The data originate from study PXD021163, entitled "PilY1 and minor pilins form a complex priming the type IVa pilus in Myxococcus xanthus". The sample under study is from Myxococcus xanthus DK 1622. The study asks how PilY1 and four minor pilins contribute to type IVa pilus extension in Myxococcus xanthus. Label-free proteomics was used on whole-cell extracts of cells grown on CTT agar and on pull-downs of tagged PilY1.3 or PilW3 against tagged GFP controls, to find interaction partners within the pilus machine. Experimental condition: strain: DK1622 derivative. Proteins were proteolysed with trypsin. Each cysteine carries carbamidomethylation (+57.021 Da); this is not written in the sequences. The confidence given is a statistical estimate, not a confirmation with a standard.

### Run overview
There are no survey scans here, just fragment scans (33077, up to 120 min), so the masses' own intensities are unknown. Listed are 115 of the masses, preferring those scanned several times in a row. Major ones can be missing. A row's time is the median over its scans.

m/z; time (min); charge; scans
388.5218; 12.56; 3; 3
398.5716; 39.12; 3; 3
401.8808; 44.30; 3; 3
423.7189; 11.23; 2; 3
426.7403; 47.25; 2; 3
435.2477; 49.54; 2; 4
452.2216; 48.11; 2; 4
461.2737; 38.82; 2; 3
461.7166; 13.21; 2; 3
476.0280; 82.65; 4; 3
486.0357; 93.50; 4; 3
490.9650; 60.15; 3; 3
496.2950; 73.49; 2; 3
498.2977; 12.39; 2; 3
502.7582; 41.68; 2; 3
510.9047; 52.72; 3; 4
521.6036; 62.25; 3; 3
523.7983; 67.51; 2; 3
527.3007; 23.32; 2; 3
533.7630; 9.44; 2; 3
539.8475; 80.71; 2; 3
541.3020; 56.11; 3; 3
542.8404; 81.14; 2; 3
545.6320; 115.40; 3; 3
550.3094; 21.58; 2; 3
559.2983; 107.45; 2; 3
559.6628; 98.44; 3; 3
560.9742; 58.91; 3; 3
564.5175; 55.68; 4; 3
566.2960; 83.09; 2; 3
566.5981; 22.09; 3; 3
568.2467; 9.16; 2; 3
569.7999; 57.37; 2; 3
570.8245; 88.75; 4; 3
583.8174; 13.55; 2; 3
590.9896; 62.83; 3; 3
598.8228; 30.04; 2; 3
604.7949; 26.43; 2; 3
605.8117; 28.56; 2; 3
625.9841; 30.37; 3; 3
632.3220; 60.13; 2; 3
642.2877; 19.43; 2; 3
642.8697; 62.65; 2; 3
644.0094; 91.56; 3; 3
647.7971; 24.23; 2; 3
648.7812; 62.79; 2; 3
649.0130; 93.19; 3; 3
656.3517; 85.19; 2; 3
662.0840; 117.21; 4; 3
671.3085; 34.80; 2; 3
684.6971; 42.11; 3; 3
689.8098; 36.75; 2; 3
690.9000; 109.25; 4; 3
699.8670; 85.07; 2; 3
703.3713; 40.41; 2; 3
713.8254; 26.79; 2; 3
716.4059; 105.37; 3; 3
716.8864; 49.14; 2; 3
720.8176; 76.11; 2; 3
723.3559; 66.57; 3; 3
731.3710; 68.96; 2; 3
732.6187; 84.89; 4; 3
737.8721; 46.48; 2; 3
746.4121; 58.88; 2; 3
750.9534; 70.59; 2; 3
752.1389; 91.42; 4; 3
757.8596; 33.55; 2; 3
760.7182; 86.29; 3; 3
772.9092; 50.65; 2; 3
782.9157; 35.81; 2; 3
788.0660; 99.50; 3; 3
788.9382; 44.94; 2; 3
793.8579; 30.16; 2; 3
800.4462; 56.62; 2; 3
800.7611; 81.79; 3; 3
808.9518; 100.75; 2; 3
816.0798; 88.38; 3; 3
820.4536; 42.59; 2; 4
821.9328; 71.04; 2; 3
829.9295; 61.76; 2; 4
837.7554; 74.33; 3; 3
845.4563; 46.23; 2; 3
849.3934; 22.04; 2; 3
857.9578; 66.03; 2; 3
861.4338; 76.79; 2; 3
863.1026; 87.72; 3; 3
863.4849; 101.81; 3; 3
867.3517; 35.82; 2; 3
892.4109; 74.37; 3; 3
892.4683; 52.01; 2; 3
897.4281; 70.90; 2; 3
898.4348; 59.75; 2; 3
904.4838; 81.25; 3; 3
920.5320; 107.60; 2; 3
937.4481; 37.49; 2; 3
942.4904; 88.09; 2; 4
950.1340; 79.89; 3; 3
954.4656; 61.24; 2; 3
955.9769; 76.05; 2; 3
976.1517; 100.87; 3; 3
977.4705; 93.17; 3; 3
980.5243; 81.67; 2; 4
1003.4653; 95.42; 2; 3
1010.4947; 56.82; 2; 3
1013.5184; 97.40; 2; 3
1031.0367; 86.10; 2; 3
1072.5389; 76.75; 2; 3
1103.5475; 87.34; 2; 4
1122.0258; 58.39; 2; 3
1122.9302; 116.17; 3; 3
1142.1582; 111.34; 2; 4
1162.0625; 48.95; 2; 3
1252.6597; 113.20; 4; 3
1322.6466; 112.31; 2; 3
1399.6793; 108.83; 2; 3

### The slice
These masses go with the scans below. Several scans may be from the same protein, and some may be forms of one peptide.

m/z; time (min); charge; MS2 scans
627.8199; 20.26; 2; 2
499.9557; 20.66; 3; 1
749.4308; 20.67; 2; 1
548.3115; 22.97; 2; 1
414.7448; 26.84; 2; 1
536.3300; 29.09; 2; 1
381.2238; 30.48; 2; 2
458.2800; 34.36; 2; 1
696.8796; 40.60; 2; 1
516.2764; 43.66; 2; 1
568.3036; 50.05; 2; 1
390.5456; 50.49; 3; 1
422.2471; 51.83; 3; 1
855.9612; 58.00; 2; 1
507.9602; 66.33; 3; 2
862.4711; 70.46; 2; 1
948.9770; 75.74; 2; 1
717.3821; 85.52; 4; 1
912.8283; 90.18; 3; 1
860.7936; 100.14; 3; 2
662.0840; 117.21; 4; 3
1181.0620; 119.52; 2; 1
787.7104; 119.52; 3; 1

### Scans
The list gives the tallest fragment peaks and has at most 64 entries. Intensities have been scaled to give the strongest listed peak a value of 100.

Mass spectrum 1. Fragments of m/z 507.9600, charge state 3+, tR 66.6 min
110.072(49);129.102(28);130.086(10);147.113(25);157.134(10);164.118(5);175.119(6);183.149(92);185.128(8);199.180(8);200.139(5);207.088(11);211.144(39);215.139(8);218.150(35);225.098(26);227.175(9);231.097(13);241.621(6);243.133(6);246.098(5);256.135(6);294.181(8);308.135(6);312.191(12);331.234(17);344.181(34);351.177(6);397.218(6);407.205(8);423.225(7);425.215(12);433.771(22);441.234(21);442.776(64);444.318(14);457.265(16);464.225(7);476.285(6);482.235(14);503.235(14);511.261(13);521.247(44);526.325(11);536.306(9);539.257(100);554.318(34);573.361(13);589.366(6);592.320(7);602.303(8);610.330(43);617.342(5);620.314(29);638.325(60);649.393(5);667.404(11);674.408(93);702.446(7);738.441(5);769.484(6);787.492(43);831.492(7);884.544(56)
Fragment ions: 110.072 = imm H, 129.102 = y1-H2O, 130.086 = y1-NH3, 147.113 = y1, 157.134 = internal IA-CO, 183.149 = internal PL-CO, 185.128 = internal IA, 199.180 = internal LI-CO, 200.139 = y2-H2O, 207.088 = b2-H2O, 211.144 = internal PL, 215.139 = internal LT, 218.150 = y2, 225.098 = b2, 227.175 = internal LI, 231.097 = internal TE, 241.621 = b5(2+), 243.133 = internal EL, 294.181 = internal PLT-H2O, 308.135 = b3-H2O, 312.191 = internal PLT, 331.234 = y3, 344.181 = internal LTE, 397.218 = a4, 407.205 = b4-H2O, 425.215 = b4, 433.771 = y8-H2O(2+), 441.234 = internal PLTE, 442.776 = y8(2+), 444.318 = y4, 457.265 = internal LTEL, 464.225 = b5-H2O, 482.235 = b5, 511.261 = a6, 521.247 = b6-H2O, 539.257 = b6, 554.318 = internal PLTEL, 573.361 = y5, 610.330 = a7, 620.314 = b7-H2O, 638.325 = b7, 649.393 = y13(2+), 667.404 = internal PLTELI, 674.408 = y6, 769.484 = y7-H2O, 787.492 = y7, 884.544 = y8
Putative IDs:
  HSTVGGVPLTELIAK (confidence 99%)

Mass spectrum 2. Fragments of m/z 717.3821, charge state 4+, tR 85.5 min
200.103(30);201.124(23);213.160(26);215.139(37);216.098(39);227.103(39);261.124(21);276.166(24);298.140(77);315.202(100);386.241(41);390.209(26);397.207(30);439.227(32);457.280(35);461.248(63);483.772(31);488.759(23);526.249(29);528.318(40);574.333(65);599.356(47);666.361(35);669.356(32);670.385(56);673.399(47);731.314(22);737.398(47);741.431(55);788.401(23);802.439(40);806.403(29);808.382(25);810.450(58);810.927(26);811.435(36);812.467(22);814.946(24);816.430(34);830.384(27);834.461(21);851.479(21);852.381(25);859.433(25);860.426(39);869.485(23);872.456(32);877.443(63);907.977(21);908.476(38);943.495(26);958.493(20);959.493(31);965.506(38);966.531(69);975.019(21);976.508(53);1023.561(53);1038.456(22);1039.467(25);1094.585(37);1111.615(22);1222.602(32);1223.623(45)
Fragment ions: 200.103 = internal GAA, 201.124 = y2-NH3, 213.160 = internal VI, 215.139 = internal TL, 216.098 = b2, 227.103 = internal PE, 298.140 = b3-NH3, 315.202 = y3, 386.241 = y4, 397.207 = internal PEAV, 457.280 = y5, 483.772 = y12(2+), 526.249 = internal PEAVE, 528.318 = y6, 599.356 = y7, 670.385 = y8, 741.431 = y9, 788.401 = b7-H2O, 806.403 = b7, 812.467 = y10, 859.433 = b8-H2O, 860.426 = b8-NH3, 869.485 = y11, 877.443 = b8, 958.493 = b9-H2O, 959.493 = b9-NH3, 966.531 = y12, 976.508 = b9, 1023.561 = y13, 1094.585 = y14, 1223.623 = y15
Putative IDs:
  TNVNYTLAVISAPEAVEAGPGAAAAAAAPAK (confidence 99%)

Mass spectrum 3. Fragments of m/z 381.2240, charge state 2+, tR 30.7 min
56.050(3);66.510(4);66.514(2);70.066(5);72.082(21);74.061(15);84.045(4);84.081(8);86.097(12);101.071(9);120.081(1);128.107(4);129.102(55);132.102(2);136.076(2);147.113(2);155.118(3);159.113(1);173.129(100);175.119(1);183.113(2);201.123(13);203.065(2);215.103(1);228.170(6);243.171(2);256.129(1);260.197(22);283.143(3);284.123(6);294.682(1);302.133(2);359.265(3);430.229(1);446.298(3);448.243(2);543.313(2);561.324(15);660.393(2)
Fragment ions: 72.082 = imm V, 74.061 = a1, 84.081 = imm K-NH3, 86.097 = imm L/I, 132.102 = y1, 173.129 = a2, 183.113 = b2-H2O, 201.123 = b2, 203.065 = internal DS, 215.103 = internal VD, 228.170 = internal VK, 243.171 = y2-NH3, 260.197 = y2, 284.123 = internal VDS-H2O, 302.133 = internal VDS, 359.265 = y3, 430.229 = internal DSVK, 446.298 = y4, 543.313 = y5-H2O, 561.324 = y5, 660.393 = y6
Putative IDs:
  TVDSVKL (confidence 99%)

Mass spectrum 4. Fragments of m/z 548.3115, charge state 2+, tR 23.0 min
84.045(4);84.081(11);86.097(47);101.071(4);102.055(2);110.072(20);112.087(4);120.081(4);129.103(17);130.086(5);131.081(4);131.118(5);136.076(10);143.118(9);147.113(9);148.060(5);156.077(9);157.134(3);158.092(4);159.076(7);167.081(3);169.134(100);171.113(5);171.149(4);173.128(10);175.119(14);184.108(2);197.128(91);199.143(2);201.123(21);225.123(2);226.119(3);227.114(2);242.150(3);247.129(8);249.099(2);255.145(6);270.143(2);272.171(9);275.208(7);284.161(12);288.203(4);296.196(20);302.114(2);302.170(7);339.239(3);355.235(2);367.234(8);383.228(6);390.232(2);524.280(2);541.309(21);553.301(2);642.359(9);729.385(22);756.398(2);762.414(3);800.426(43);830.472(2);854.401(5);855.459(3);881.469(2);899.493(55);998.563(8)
Fragment ions: 112.087 = imm R-NH3, 131.081 = internal AS-CO, 143.118 = internal VA-CO, 158.092 = y1-NH3, 159.076 = internal AS, 169.134 = a2, 171.113 = internal VA, 171.149 = internal VV-CO, 175.119 = y1, 197.128 = b2, 199.143 = internal VV, 255.145 = y2-NH3, 270.143 = internal TPA, 272.171 = y2, 296.196 = b3, 339.239 = a4, 367.234 = b4, 524.280 = y5-NH3, 541.309 = y5, 642.359 = y6, 729.385 = y7, 800.426 = y8, 899.493 = y9, 998.563 = y10
Putative IDs:
  PVVASTPATPR (confidence 90%)

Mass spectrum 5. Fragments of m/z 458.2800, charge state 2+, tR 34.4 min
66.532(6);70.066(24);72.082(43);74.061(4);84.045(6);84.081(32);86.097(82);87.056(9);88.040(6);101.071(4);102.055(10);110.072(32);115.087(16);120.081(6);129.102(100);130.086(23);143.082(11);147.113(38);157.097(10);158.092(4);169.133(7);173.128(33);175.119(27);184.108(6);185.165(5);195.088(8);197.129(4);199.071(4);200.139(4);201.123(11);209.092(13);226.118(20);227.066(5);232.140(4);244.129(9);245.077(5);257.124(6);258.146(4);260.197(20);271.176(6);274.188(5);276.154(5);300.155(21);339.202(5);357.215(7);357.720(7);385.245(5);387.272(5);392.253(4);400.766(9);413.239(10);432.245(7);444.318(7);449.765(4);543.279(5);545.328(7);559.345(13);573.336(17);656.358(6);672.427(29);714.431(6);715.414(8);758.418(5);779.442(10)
Fragment ions: 84.081 = imm K-NH3, 86.097 = imm L/I, 88.040 = a1, 129.102 = y1-H2O, 130.086 = y1-NH3, 147.113 = y1, 226.118 = b2-H2O, 244.129 = b2, 260.197 = y2, 300.155 = internal LDA, 339.202 = b3-H2O, 357.215 = b3, 392.253 = y7-NH3(2+), 400.766 = y7(2+), 413.239 = internal LDAI, 444.318 = y4, 449.765 = prec-NH3(2+), 543.279 = b5, 559.345 = y5, 656.358 = b6, 672.427 = y6
Putative IDs:
  DKLDAIIK (confidence 99%)

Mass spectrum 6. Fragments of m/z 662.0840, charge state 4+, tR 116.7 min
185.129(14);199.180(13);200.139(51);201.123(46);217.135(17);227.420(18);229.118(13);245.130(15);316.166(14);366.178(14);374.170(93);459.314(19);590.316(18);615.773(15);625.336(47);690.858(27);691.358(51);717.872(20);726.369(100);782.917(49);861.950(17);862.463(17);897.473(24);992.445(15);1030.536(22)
Fragment ions: 185.129 = internal AI, 316.166 = internal IAM, 459.314 = y3, 625.336 = y10(2+), 690.858 = y11(2+), 717.872 = y12-NH3(2+), 726.369 = y12(2+), 782.917 = y13(2+), 861.950 = y15(2+), 897.473 = y16(2+), 992.445 = b11-H2O
Putative IDs:
  TGSAYFGPAASAIAMAESFLQDRKR (confidence 90%)

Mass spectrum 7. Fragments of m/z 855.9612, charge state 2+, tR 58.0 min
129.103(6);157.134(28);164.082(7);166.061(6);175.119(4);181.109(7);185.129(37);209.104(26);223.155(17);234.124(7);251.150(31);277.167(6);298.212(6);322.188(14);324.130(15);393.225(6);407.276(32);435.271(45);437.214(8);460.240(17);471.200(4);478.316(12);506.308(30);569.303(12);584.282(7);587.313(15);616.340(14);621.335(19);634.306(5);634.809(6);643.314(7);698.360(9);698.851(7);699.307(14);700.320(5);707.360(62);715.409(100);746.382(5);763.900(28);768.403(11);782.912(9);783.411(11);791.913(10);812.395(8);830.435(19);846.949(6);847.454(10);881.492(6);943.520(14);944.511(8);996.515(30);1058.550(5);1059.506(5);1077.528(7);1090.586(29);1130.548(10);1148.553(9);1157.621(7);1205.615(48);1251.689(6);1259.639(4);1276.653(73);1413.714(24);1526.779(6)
Fragment ions: 129.103 = y1-H2O, 157.134 = a2, 181.109 = internal HA-CO, 185.129 = b2, 209.104 = internal HA, 223.155 = internal LH-CO, 251.150 = internal LH, 298.212 = b3, 322.188 = internal LHA, 324.130 = internal HAD, 407.276 = a4, 435.271 = b4, 437.214 = internal LHAD, 460.240 = y4, 471.200 = internal HADF, 478.316 = a5, 506.308 = b5, 616.340 = y5, 621.335 = b6, 698.360 = y12-H2O(2+), 698.851 = y12-NH3(2+), 707.360 = y12(2+), 715.409 = y6, 763.900 = y13(2+), 768.403 = b7, 782.912 = b14(2+), 783.411 = b14(2+)+i, 830.435 = y7, 846.949 = prec-H2O(2+), 847.454 = prec-NH3(2+), 881.492 = b8, 943.520 = y8, 996.515 = b9, 1090.586 = y9, 1205.615 = y10, 1251.689 = b11, 1276.653 = y11, 1413.714 = y12
Putative IDs:
  AILHADFLDVRPTDK (confidence 99%)

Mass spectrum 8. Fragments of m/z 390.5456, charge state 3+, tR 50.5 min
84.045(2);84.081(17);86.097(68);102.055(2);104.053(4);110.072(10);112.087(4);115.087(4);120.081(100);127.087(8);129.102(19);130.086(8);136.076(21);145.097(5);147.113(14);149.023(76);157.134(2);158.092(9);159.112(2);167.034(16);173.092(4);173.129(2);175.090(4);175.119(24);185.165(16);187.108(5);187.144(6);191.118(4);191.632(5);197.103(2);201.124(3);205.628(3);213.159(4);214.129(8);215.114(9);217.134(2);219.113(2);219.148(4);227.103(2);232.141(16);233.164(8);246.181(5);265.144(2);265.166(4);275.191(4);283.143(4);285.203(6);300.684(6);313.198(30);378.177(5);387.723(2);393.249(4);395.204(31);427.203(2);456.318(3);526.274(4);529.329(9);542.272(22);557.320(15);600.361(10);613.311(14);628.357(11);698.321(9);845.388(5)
Fragment ions: 112.087 = imm R-NH3, 120.081 = imm F, 136.076 = imm Y, 158.092 = y1-NH3, 175.119 = y1, 191.118 = internal FA-CO, 197.103 = b2-NH3, 205.628 = b4(2+), 214.129 = b2, 215.114 = y2-NH3, 219.113 = internal FA, 232.141 = y2, 285.203 = a3, 313.198 = b3, 378.177 = y3-NH3, 395.204 = y3, 529.329 = a5, 542.272 = y4, 557.320 = b5, 600.361 = a6, 613.311 = y5, 628.357 = b6
Putative IDs:
  GRVPFAFYGR (confidence 99%)

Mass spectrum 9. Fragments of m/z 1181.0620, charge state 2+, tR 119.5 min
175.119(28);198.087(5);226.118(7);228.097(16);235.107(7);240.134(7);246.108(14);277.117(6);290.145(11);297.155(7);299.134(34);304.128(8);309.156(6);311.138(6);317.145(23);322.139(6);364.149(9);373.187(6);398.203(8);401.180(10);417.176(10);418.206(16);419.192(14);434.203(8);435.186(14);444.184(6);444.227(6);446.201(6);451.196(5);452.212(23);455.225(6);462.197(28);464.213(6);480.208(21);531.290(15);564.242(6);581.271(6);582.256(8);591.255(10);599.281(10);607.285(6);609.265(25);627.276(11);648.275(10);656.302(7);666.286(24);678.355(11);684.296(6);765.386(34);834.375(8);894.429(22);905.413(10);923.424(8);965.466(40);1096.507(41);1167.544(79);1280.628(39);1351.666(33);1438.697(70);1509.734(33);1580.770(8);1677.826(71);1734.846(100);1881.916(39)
Fragment ions: 175.119 = y1, 226.118 = internal GPA, 228.097 = b3-H2O, 235.107 = internal AY, 240.134 = internal PAA, 246.108 = b3, 290.145 = y2, 297.155 = internal GPAA, 299.134 = b4-H2O, 304.128 = internal SAY-H2O, 311.138 = internal YF, 317.145 = b4, 322.139 = internal SAY, 364.149 = internal ESF, 373.187 = internal FGPA, 398.203 = internal PAASA, 401.180 = y3-NH3, 418.206 = y3, 435.186 = internal AESF, 452.212 = a5, 462.197 = b5-H2O, 480.208 = b5, 531.290 = y4, 599.281 = a6, 609.265 = b6-H2O, 627.276 = b6, 656.302 = a7, 666.286 = b7-H2O, 678.355 = y5, 684.296 = b7, 765.386 = y6, 834.375 = b9-H2O, 894.429 = y7, 905.413 = b10-H2O, 923.424 = b10, 965.466 = y8, 1096.507 = y9, 1167.544 = y10, 1280.628 = y11, 1351.666 = y12, 1438.697 = y13, 1509.734 = y14, 1580.770 = y15, 1677.826 = y16, 1734.846 = y17, 1881.916 = y18
Putative IDs:
  TGSAYFGPAASAIAMAESFLQDR (confidence 99%)

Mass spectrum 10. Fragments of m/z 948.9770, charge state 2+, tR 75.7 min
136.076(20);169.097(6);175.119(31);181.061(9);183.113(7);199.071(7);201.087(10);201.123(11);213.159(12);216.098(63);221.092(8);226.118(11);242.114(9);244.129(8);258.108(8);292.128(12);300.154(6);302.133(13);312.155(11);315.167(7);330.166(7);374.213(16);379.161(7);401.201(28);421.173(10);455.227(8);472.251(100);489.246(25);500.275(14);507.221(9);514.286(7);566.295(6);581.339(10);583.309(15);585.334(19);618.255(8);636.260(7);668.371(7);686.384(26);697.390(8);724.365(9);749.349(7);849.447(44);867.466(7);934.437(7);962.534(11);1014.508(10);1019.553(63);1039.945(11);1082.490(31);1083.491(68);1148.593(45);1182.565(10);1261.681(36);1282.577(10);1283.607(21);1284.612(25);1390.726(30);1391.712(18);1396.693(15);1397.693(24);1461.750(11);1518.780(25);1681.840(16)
Fragment ions: 136.076 = imm Y, 169.097 = internal PA, 175.119 = y1, 199.071 = b2-NH3, 201.087 = internal AE, 216.098 = b2, 221.092 = internal YG, 258.108 = internal GAE, 292.128 = internal QY, 300.154 = internal LEG, 379.161 = b3, 421.173 = internal YGAE, 455.227 = y4-NH3, 472.251 = y4, 507.221 = b5, 585.334 = y5, 618.255 = b6-H2O, 636.260 = b6, 668.371 = y6-H2O, 686.384 = y6, 749.349 = b7, 849.447 = y7, 962.534 = y8, 1019.553 = y9, 1148.593 = y10, 1261.681 = y11, 1390.726 = y12, 1461.750 = y13, 1518.780 = y14, 1681.840 = y15
Putative IDs:
  SQYGAELEGLYTLPAER (confidence 90%)
Further peaks fit a co-eluting peptide: VTEAVITVPAYFNDAQR, 2+, precursor 947.49. Ions: 201.123 = b2, 330.166 = b3, 374.213 = y3, 401.201 = b4, 500.275 = b5

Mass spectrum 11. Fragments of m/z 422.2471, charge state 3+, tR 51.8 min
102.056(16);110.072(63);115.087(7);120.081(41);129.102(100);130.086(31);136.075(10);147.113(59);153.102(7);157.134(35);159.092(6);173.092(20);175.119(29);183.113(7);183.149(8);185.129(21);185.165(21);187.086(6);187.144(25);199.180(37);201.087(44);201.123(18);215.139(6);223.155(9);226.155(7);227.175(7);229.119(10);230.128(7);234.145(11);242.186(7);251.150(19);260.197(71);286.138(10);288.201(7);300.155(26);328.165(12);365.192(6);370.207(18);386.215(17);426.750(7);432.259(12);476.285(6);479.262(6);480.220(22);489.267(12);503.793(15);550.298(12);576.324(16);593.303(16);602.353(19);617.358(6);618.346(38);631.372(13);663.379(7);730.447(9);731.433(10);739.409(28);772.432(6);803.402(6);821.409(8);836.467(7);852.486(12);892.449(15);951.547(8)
Fragment ions: 102.056 = imm E, 110.072 = imm H, 129.102 = y1-H2O, 130.086 = y1-NH3, 147.113 = y1, 157.134 = a2, 185.129 = b2, 242.186 = y2-H2O, 260.197 = y2, 300.155 = internal AEV, 365.192 = internal HIN, 370.207 = y6(2+), 426.750 = y7(2+), 476.285 = y8(2+), 479.262 = internal EVLH, 480.220 = internal HIND, 489.267 = y4, 576.324 = y10(2+), 602.353 = y5, 663.379 = b6, 739.409 = y6, 852.486 = y7
Putative IDs:
  IAEVLHINDLK (confidence 99%)

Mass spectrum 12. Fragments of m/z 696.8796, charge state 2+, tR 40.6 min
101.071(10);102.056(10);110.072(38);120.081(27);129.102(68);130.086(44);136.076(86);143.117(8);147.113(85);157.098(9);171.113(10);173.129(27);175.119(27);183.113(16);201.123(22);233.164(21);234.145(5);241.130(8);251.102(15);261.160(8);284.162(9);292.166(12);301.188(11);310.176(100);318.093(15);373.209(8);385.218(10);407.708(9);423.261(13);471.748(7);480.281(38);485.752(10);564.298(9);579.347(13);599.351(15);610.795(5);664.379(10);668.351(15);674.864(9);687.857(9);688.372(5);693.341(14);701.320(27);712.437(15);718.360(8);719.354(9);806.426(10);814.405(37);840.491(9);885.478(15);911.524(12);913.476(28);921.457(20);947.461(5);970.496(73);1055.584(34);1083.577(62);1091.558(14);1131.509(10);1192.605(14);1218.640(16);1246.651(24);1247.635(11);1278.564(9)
Fragment ions: 102.056 = imm E, 129.102 = y1-H2O, 130.086 = y1-NH3, 136.076 = imm Y, 143.117 = internal GL-CO, 147.113 = y1, 157.098 = internal VG, 171.113 = internal GL, 241.130 = b2-NH3, 292.166 = y2-H2O, 310.176 = y2, 407.708 = b8(2+), 423.261 = y3, 480.281 = y4, 485.752 = b10(2+), 579.347 = y5, 688.372 = prec-NH3(2+), 701.320 = b7, 814.405 = b8, 885.478 = a9, 913.476 = b9, 970.496 = b10, 1055.584 = a11, 1083.577 = b11, 1246.651 = b12
Putative IDs:
  TREGGAELVGLYK (confidence 99%)
Further peaks fit a co-eluting peptide: SDDYAQIAVQGPK, 2+, precursor 696.34. Ions: 301.188 = y3, 318.093 = b3, 599.351 = y6, 712.437 = y7, 840.491 = y8

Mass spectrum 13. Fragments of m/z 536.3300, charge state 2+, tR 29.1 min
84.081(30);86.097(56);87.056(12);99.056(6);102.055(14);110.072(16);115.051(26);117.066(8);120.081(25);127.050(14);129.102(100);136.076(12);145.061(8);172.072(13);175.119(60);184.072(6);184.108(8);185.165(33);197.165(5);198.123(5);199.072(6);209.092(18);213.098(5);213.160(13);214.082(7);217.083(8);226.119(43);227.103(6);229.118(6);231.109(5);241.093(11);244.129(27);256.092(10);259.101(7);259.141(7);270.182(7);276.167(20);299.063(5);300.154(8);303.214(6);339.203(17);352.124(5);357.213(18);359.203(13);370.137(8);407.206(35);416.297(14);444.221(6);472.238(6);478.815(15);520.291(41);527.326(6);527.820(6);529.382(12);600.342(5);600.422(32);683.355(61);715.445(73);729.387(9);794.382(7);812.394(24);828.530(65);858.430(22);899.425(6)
Compared with scan 5, the neutral mass is about 156.10 Da heavier. Shared peaks include scan 5's b2 and b3. Moved by the same mass: that scan's y1 to 303.214 (y2 here), y2 to 416.297 (y3 here), y4 to 600.422 (y5 here), y5 to 715.445 (y6 here), y6 to 828.530 (y7 here).
Fragment ions: 84.081 = imm K-NH3, 86.097 = imm L/I, 175.119 = y1, 226.119 = b2-H2O, 227.103 = b2-NH3, 244.129 = b2, 300.154 = internal LDA, 303.214 = y2, 339.203 = b3-H2O, 357.213 = b3, 416.297 = y3, 472.238 = b4, 478.815 = y8(2+), 527.326 = prec-H2O(2+), 527.820 = prec-NH3(2+), 529.382 = y4, 600.422 = y5, 715.445 = y6, 828.530 = y7
Putative IDs:
  DKLDAIIKR (confidence 99%)
Further peaks fit a co-eluting peptide: LVEELQPSR, 2+, precursor 535.80. Ions: 213.160 = b2, 359.203 = y3, 600.342 = y5, 729.387 = y6, 858.430 = y7

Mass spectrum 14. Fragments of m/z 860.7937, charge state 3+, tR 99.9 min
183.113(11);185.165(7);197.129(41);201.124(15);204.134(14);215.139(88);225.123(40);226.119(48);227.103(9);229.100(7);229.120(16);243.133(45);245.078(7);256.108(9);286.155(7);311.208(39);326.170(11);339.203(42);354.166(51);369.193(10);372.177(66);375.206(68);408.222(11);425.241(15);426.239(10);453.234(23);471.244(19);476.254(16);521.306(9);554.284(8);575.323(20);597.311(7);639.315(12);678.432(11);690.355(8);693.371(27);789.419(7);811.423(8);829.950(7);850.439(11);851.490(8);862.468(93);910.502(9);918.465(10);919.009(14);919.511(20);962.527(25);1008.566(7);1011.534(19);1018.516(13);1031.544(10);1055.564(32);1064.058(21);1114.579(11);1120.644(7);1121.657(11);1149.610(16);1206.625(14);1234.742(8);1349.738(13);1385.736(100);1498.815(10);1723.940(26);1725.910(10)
Fragment ions: 183.113 = internal SL-H2O, 201.124 = internal SL, 215.139 = a2, 225.123 = b2-H2O, 226.119 = internal PGA, 227.103 = internal PE, 229.100 = internal PM, 229.120 = internal EV, 243.133 = b2, 286.155 = internal VW, 339.203 = internal LPGA, 354.166 = b3-H2O, 372.177 = b3, 375.206 = y3, 453.234 = b4-H2O, 471.244 = b4, 476.254 = y4, 575.323 = y5, 639.315 = b5-H2O, 690.355 = y6, 693.371 = y12(2+), 789.419 = y7, 862.468 = y16(2+), 910.502 = y17-NH3(2+), 918.465 = y8, 919.009 = y17(2+), 919.511 = y17(2+)+i, 962.527 = y18(2+), 1031.544 = y9, 1055.564 = y19(2+), 1385.736 = y12, 1498.815 = y13, 1723.940 = y16
Putative IDs:
  EIEVWSLPGAIPEKIEVDVTPMK (confidence 99%)

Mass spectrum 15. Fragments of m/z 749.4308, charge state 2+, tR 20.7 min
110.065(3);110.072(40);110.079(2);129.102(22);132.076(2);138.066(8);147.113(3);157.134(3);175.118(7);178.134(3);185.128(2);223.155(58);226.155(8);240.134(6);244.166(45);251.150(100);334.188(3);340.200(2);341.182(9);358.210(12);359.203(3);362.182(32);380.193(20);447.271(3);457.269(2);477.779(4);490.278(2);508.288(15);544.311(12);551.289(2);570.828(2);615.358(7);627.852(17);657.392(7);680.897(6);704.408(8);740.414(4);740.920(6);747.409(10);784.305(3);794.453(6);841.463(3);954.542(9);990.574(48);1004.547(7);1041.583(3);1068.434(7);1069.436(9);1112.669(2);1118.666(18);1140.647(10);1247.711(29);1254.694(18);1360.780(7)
Fragment ions: 110.072 = imm H, 129.102 = y1-H2O, 147.113 = y1, 223.155 = a2, 226.155 = y2-H2O, 244.166 = y2, 251.150 = b2, 334.188 = internal PVH, 340.200 = y3-H2O, 341.182 = y3-NH3, 358.210 = y3, 362.182 = b3-H2O, 380.193 = b3, 447.271 = internal PVHI, 477.779 = b8(2+), 490.278 = b4-H2O, 508.288 = b4, 544.311 = y5, 570.828 = b10(2+), 615.358 = y11-H2O(2+), 627.852 = b11(2+), 657.392 = y6, 680.897 = y12(2+), 704.408 = b6, 740.414 = prec-H2O(2+), 740.920 = prec-NH3(2+), 794.453 = y7, 841.463 = b7, 954.542 = b8, 990.574 = y9, 1041.583 = b9, 1118.666 = y10, 1140.647 = b10, 1247.711 = y11, 1254.694 = b11, 1360.780 = y12
Putative IDs:
  HLEKPVHISVNPK (confidence 99%)

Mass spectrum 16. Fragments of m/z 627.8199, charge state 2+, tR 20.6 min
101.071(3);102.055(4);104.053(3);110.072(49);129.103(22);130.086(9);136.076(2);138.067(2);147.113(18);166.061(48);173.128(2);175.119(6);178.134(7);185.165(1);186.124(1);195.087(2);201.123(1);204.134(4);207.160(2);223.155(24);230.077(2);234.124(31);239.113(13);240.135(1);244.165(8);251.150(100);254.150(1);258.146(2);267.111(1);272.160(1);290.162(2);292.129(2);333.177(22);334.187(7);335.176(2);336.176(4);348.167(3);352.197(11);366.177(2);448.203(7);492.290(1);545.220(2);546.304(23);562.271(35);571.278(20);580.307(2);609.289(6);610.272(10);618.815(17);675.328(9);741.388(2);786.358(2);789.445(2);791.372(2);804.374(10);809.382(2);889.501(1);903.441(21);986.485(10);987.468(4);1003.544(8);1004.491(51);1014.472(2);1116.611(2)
Fragment ions: 102.055 = imm E, 110.072 = imm H, 129.103 = y1-H2O, 130.086 = y1-NH3, 147.113 = y1, 173.128 = internal TV-CO, 201.123 = internal TV, 223.155 = a2, 230.077 = internal ND, 239.113 = internal HT, 251.150 = b2, 258.146 = y2-H2O, 333.177 = y3, 334.187 = b3-H2O, 352.197 = b3, 448.203 = y4, 545.220 = y5-NH3, 562.271 = y10-H2O(2+), 571.278 = y10(2+), 580.307 = b5, 618.815 = prec-H2O(2+), 675.328 = y6, 786.358 = y7-H2O, 804.374 = y7, 903.441 = y8, 986.485 = y9-H2O, 987.468 = y9-NH3, 1004.491 = y9
Putative IDs:
  IHTVELNDGEK (confidence 99%)

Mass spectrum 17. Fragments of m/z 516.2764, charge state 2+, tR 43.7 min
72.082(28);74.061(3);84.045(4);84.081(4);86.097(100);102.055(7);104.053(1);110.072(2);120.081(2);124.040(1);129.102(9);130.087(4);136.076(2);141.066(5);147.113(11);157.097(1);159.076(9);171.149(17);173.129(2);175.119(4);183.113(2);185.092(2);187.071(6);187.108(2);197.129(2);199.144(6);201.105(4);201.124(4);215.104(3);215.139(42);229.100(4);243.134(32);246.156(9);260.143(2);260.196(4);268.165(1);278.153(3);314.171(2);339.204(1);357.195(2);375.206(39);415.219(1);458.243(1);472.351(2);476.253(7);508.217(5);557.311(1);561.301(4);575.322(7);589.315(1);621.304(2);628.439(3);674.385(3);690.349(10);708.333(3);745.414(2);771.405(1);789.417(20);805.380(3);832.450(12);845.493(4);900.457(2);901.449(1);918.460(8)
Against scan 14, the neutral mass is about 1548.82 Da lighter. Shared peaks include scan 14's y3, y4, y5, y6, y7 and y8.
Fragment ions: 72.082 = imm V, 74.061 = imm T, 84.045 = imm E-H2O, 84.081 = imm K-NH3, 86.097 = imm L/I, 102.055 = imm E, 104.053 = imm M, 129.102 = y1-H2O, 130.087 = y1-NH3, 147.113 = y1, 173.129 = internal VT-CO, 183.113 = internal VT-H2O, 187.108 = internal VD-CO, 201.105 = internal PM-CO, 201.124 = internal VT, 215.104 = internal VD, 215.139 = a2, 229.100 = internal PM, 243.134 = b2, 260.143 = y2-H2O, 278.153 = y2, 314.171 = internal VDV, 357.195 = y3-H2O, 375.206 = y3, 415.219 = internal VDVT, 458.243 = y4-H2O, 476.253 = y4, 557.311 = y5-H2O, 575.322 = y5, 690.349 = y6, 771.405 = y7-H2O, 789.417 = y7, 900.457 = y8-H2O, 918.460 = y8
Putative IDs:
  IEVDVTPMK (confidence 99%)

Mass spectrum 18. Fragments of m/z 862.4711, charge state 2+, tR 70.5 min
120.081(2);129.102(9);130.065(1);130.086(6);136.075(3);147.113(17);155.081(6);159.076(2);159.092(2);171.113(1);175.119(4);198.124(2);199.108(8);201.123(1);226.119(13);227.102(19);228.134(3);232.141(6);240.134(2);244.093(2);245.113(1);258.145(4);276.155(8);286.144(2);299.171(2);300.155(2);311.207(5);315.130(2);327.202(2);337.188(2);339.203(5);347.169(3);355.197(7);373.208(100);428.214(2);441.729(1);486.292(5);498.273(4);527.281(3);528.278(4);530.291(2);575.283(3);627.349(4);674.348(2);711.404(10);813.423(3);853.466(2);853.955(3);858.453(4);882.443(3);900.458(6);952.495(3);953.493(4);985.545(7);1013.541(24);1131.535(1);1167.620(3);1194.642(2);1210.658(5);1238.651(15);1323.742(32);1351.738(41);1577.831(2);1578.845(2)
Fragment ions: 129.102 = y1-H2O, 130.086 = y1-NH3, 147.113 = y1, 155.081 = internal PG, 159.092 = imm W, 199.108 = internal PE-CO, 201.123 = internal SL, 226.119 = internal PGA, 227.102 = internal PE, 258.145 = y2-H2O, 276.155 = y2, 339.203 = internal LPGA, 355.197 = y3-H2O, 373.208 = y3, 441.729 = b7-H2O(2+), 486.292 = y4, 498.273 = b8-H2O(2+), 528.278 = b4, 627.349 = b5, 711.404 = y7, 813.423 = b6, 853.466 = prec-H2O(2+), 853.955 = prec-NH3(2+), 882.443 = b7-H2O, 900.458 = b7, 985.545 = a8, 1013.541 = b8, 1167.620 = b10, 1210.658 = a11, 1238.651 = b11, 1323.742 = a12, 1351.738 = b12, 1577.831 = b14, 1578.845 = b14+i
Putative IDs:
  REIEVWSLPGAIPEK (confidence 99%)

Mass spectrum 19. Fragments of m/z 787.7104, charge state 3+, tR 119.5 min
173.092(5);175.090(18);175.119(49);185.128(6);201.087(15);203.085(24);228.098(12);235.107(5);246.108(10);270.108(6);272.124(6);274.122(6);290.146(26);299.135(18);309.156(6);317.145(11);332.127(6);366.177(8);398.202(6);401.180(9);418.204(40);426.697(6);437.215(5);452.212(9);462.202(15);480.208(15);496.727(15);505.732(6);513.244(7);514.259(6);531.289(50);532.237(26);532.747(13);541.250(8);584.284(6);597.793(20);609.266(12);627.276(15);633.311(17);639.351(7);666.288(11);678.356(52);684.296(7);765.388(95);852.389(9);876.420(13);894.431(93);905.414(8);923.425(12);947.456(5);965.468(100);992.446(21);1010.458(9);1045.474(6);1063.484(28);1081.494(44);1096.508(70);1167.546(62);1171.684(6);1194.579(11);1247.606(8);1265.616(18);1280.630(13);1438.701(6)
The same neutral mass as scan 9, at another charge and at about the same time. Shared peaks include that scan's y5, y6, y7, y8, y9, y10, y11 and y13.
Fragment ions: 173.092 = internal AE-CO, 175.090 = internal AM-CO, 175.119 = y1, 185.128 = internal AI, 201.087 = internal AE, 203.085 = internal AM, 228.098 = b3-H2O, 235.107 = internal AY, 246.108 = b3, 274.122 = internal AMA, 290.146 = y2, 299.135 = b4-H2O, 317.145 = b4, 332.127 = internal MAE, 398.202 = internal PAASA, 401.180 = y3-NH3, 418.204 = y3, 452.212 = a5, 462.202 = b5-H2O, 480.208 = b5, 514.259 = y4-NH3, 531.289 = y4, 609.266 = b6-H2O, 627.276 = b6, 666.288 = b7-H2O, 678.356 = y5, 684.296 = b7, 765.388 = y6, 852.389 = b9, 876.420 = y7-H2O, 894.431 = y7, 905.414 = b10-H2O, 923.425 = b10, 947.456 = y8-H2O, 965.468 = y8, 992.446 = b11-H2O, 1010.458 = b11, 1063.484 = b12-H2O, 1081.494 = b12, 1096.508 = y9, 1167.546 = y10, 1194.579 = b13, 1247.606 = b14-H2O, 1265.616 = b14, 1280.630 = y11, 1438.701 = y13
Putative IDs:
  TGSAYFGPAASAIAMAESFLQDR (confidence 99%)

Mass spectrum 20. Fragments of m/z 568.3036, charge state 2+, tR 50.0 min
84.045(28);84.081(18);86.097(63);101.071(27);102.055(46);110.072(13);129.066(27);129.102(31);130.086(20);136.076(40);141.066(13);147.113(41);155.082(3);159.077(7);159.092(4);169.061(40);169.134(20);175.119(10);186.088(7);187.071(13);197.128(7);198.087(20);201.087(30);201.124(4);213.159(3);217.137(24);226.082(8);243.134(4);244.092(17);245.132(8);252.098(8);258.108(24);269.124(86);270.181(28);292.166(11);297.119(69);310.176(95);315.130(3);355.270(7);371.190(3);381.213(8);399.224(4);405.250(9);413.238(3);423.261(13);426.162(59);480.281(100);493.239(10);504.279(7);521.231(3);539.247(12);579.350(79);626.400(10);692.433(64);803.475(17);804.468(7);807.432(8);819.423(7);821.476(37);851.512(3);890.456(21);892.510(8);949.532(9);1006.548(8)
Compared with scan 12, this peptide measures about 257.15 Da lighter. The peaks in common include scan 12's y1, y2, y3, y4 and y5.
Fragment ions: 84.045 = imm E-H2O, 84.081 = imm K-NH3, 86.097 = imm L/I, 101.071 = internal GA-CO, 102.055 = a1, 129.066 = internal GA, 129.102 = y1-H2O, 130.086 = y1-NH3, 136.076 = imm Y, 147.113 = y1, 159.077 = a2, 169.061 = b2-H2O, 186.088 = internal GGA, 187.071 = b2, 201.087 = internal AE, 213.159 = internal LV, 226.082 = b3-H2O, 243.134 = internal EL, 244.092 = b3, 258.108 = internal GAE, 270.181 = internal LVG, 292.166 = y2-H2O, 297.119 = b4-H2O, 310.176 = y2, 315.130 = b4, 371.190 = internal GAEL, 399.224 = internal ELVG, 405.250 = y3-H2O, 413.238 = internal AELV, 423.261 = y3, 426.162 = b5-H2O, 480.281 = y4, 539.247 = b6-H2O, 579.350 = y5, 692.433 = y6, 821.476 = y7, 892.510 = y8, 949.532 = y9, 1006.548 = y10
Putative IDs:
  EGGAELVGLYK (confidence 99%)

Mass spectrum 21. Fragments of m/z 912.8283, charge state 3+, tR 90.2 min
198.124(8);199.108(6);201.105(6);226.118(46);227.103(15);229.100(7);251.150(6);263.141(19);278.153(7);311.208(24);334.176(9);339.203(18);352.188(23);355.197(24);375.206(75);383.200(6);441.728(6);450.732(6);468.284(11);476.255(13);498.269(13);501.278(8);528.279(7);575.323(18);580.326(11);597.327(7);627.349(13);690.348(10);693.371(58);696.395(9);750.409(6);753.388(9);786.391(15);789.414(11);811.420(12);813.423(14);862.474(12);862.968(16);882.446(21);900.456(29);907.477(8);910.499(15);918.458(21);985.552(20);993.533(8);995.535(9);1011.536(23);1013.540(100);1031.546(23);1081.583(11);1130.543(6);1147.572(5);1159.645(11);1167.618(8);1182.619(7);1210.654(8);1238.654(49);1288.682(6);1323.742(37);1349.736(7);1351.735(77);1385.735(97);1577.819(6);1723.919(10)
Relative to scan 14, the neutral mass is about 156.10 Da heavier. Recurring here: that scan's y6, y7, y8, y9, y12, y12(2+), y16 and y16(2+). Moved by the same mass: that scan's b3 to 528.279 (b4 here), b4 to 627.349 (b5 here).
Fragment ions: 199.108 = internal TP, 201.105 = internal PM-CO, 226.118 = internal PGA, 227.103 = internal PE, 229.100 = internal PM, 278.153 = y2, 339.203 = internal LPGA, 355.197 = internal PEK, 375.206 = y3, 441.728 = b7-H2O(2+), 450.732 = b7(2+), 468.284 = internal IPEK, 476.255 = y4, 498.269 = b8-H2O(2+), 528.279 = b4, 575.323 = y5, 580.326 = y10(2+), 597.327 = internal PEKIE, 627.349 = b5, 690.348 = y6, 693.371 = y12(2+), 696.395 = internal PEKIEV, 789.414 = y7, 813.423 = b6, 862.474 = y16(2+), 862.968 = y16(2+)+i, 882.446 = b7-H2O, 900.456 = b7, 910.499 = y17-NH3(2+), 918.458 = y8, 985.552 = a8, 995.535 = b8-H2O, 1013.540 = b8, 1031.546 = y9, 1081.583 = b19(2+), 1159.645 = y10, 1167.618 = b10, 1210.654 = a11, 1238.654 = b11, 1288.682 = y11, 1323.742 = a12, 1351.735 = b12, 1385.735 = y12, 1577.819 = b14, 1723.919 = y16
Putative IDs:
  REIEVWSLPGAIPEKIEVDVTPMK (confidence 99%)

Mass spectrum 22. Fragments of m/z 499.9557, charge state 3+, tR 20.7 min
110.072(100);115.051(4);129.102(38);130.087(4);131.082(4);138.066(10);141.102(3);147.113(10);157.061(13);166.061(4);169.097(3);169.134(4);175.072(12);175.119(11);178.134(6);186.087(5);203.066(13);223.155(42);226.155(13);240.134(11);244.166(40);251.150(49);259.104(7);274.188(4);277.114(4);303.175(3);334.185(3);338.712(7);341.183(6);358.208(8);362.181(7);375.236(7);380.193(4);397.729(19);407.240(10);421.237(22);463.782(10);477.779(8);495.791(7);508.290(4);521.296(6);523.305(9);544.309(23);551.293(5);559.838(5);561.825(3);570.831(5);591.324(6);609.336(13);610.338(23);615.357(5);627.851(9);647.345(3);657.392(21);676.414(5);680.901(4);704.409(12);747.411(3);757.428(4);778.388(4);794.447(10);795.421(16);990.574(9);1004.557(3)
The same neutral mass as scan 15, in a different charge state and at about the same time. The peaks in common include that scan's y1, y2, y3, y5, y6, y7, y9 and y12(2+).
Fragment ions: 110.072 = imm H, 129.102 = y1-H2O, 130.087 = y1-NH3, 147.113 = y1, 223.155 = a2, 226.155 = y2-H2O, 244.166 = y2, 251.150 = b2, 303.175 = b5(2+), 334.185 = internal PVH, 341.183 = y3-NH3, 358.208 = y3, 362.181 = b3-H2O, 380.193 = b3, 397.729 = y7(2+), 421.237 = b7(2+), 477.779 = b8(2+), 495.791 = y9(2+), 508.290 = b4, 521.296 = b9(2+), 544.309 = y5, 559.838 = y10(2+), 561.825 = b10-H2O(2+), 570.831 = b10(2+), 615.357 = y11-H2O(2+), 627.851 = b11(2+), 657.392 = y6, 676.414 = a6, 680.901 = y12(2+), 704.409 = b6, 794.447 = y7, 990.574 = y9
Putative IDs:
  HLEKPVHISVNPK (confidence 99%)

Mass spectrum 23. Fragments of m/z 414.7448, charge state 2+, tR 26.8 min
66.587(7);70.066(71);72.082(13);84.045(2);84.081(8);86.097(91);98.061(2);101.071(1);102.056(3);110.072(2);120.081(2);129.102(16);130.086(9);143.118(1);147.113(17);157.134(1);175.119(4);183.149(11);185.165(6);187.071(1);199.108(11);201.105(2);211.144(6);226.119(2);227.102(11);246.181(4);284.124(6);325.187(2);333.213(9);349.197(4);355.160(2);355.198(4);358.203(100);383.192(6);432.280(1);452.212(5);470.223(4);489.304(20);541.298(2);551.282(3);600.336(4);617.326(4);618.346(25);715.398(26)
Fragment ions: 70.066 = imm P, 72.082 = imm V, 84.045 = imm E-H2O, 84.081 = imm K-NH3, 86.097 = imm L/I, 102.056 = imm E, 129.102 = y1-H2O, 130.086 = y1-NH3, 147.113 = y1, 183.149 = a2, 187.071 = internal EG, 199.108 = internal PE-CO, 211.144 = b2, 227.102 = internal PE, 246.181 = y2, 284.124 = internal PEG, 333.213 = y3, 349.197 = y7-H2O(2+), 358.203 = y7(2+), 383.192 = internal PEGV, 432.280 = y4, 470.223 = internal PEGVS, 489.304 = y5, 600.336 = y6-H2O, 618.346 = y6, 715.398 = y7
Putative IDs:
  LPEGVSVK (confidence 99%)

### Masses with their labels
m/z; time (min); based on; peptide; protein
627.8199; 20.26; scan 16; IHTVELNDGEK; mdh
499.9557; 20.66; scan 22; HLEKPVHISVNPK; rplY
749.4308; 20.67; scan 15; HLEKPVHISVNPK; rplY
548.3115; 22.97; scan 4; PVVASTPATPR; -
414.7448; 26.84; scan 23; LPEGVSVK; rplY
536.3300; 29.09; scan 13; DKLDAIIKR; mdh
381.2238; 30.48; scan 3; TVDSVKL; mdh
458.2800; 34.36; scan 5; DKLDAIIK; mdh
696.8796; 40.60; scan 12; TREGGAELVGLYK; mdh
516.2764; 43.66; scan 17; IEVDVTPMK; rplY
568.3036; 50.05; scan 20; EGGAELVGLYK; mdh
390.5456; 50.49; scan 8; GRVPFAFYGR; DUF4081 domain-containing protein (A0A7Y4IKG3)
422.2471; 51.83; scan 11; IAEVLHINDLK; rplY
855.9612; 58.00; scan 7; AILHADFLDVRPTDK; rplY
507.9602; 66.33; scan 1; HSTVGGVPLTELIAK; mdh
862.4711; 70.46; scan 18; REIEVWSLPGAIPEK; rplY
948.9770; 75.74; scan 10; SQYGAELEGLYTLPAER; DUF4081 domain-containing protein (A0A7Y4IKG3)
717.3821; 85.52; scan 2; TNVNYTLAVISAPEAVEAGPGAAAAAAAPAK; rplY
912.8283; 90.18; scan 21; REIEVWSLPGAIPEKIEVDVTPMK; rplY
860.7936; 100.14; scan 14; EIEVWSLPGAIPEKIEVDVTPMK; rplY
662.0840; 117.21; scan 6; TGSAYFGPAASAIAMAESFLQDRKR; mdh
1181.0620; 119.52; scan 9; TGSAYFGPAASAIAMAESFLQDR; mdh
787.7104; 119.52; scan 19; TGSAYFGPAASAIAMAESFLQDR; mdh

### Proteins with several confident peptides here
- Scans 1, 3, 5, 6, 9, 12, 13, 16, 19 and 20: 9 peptides of Malate dehydrogenase (mdh, Q6ZZC6). These scans cover residues 191-252, 285-295 and 308-314 of its 314 residues.
- Scans 2, 7, 11, 14, 15, 17, 18, 21, 22 and 23: 9 peptides of Large ribosomal subunit protein bL25 (rplY, Q1D293). These scans cover residues 38-50, 90-104 and 131-204 of its 220 residues.
- Scans 8 and 10: 2 peptides of DUF4081 domain-containing protein (HNV28_21210, A0A7Y4IKG3). These scans cover residues 43-52 and 207-223 of its 278 residues.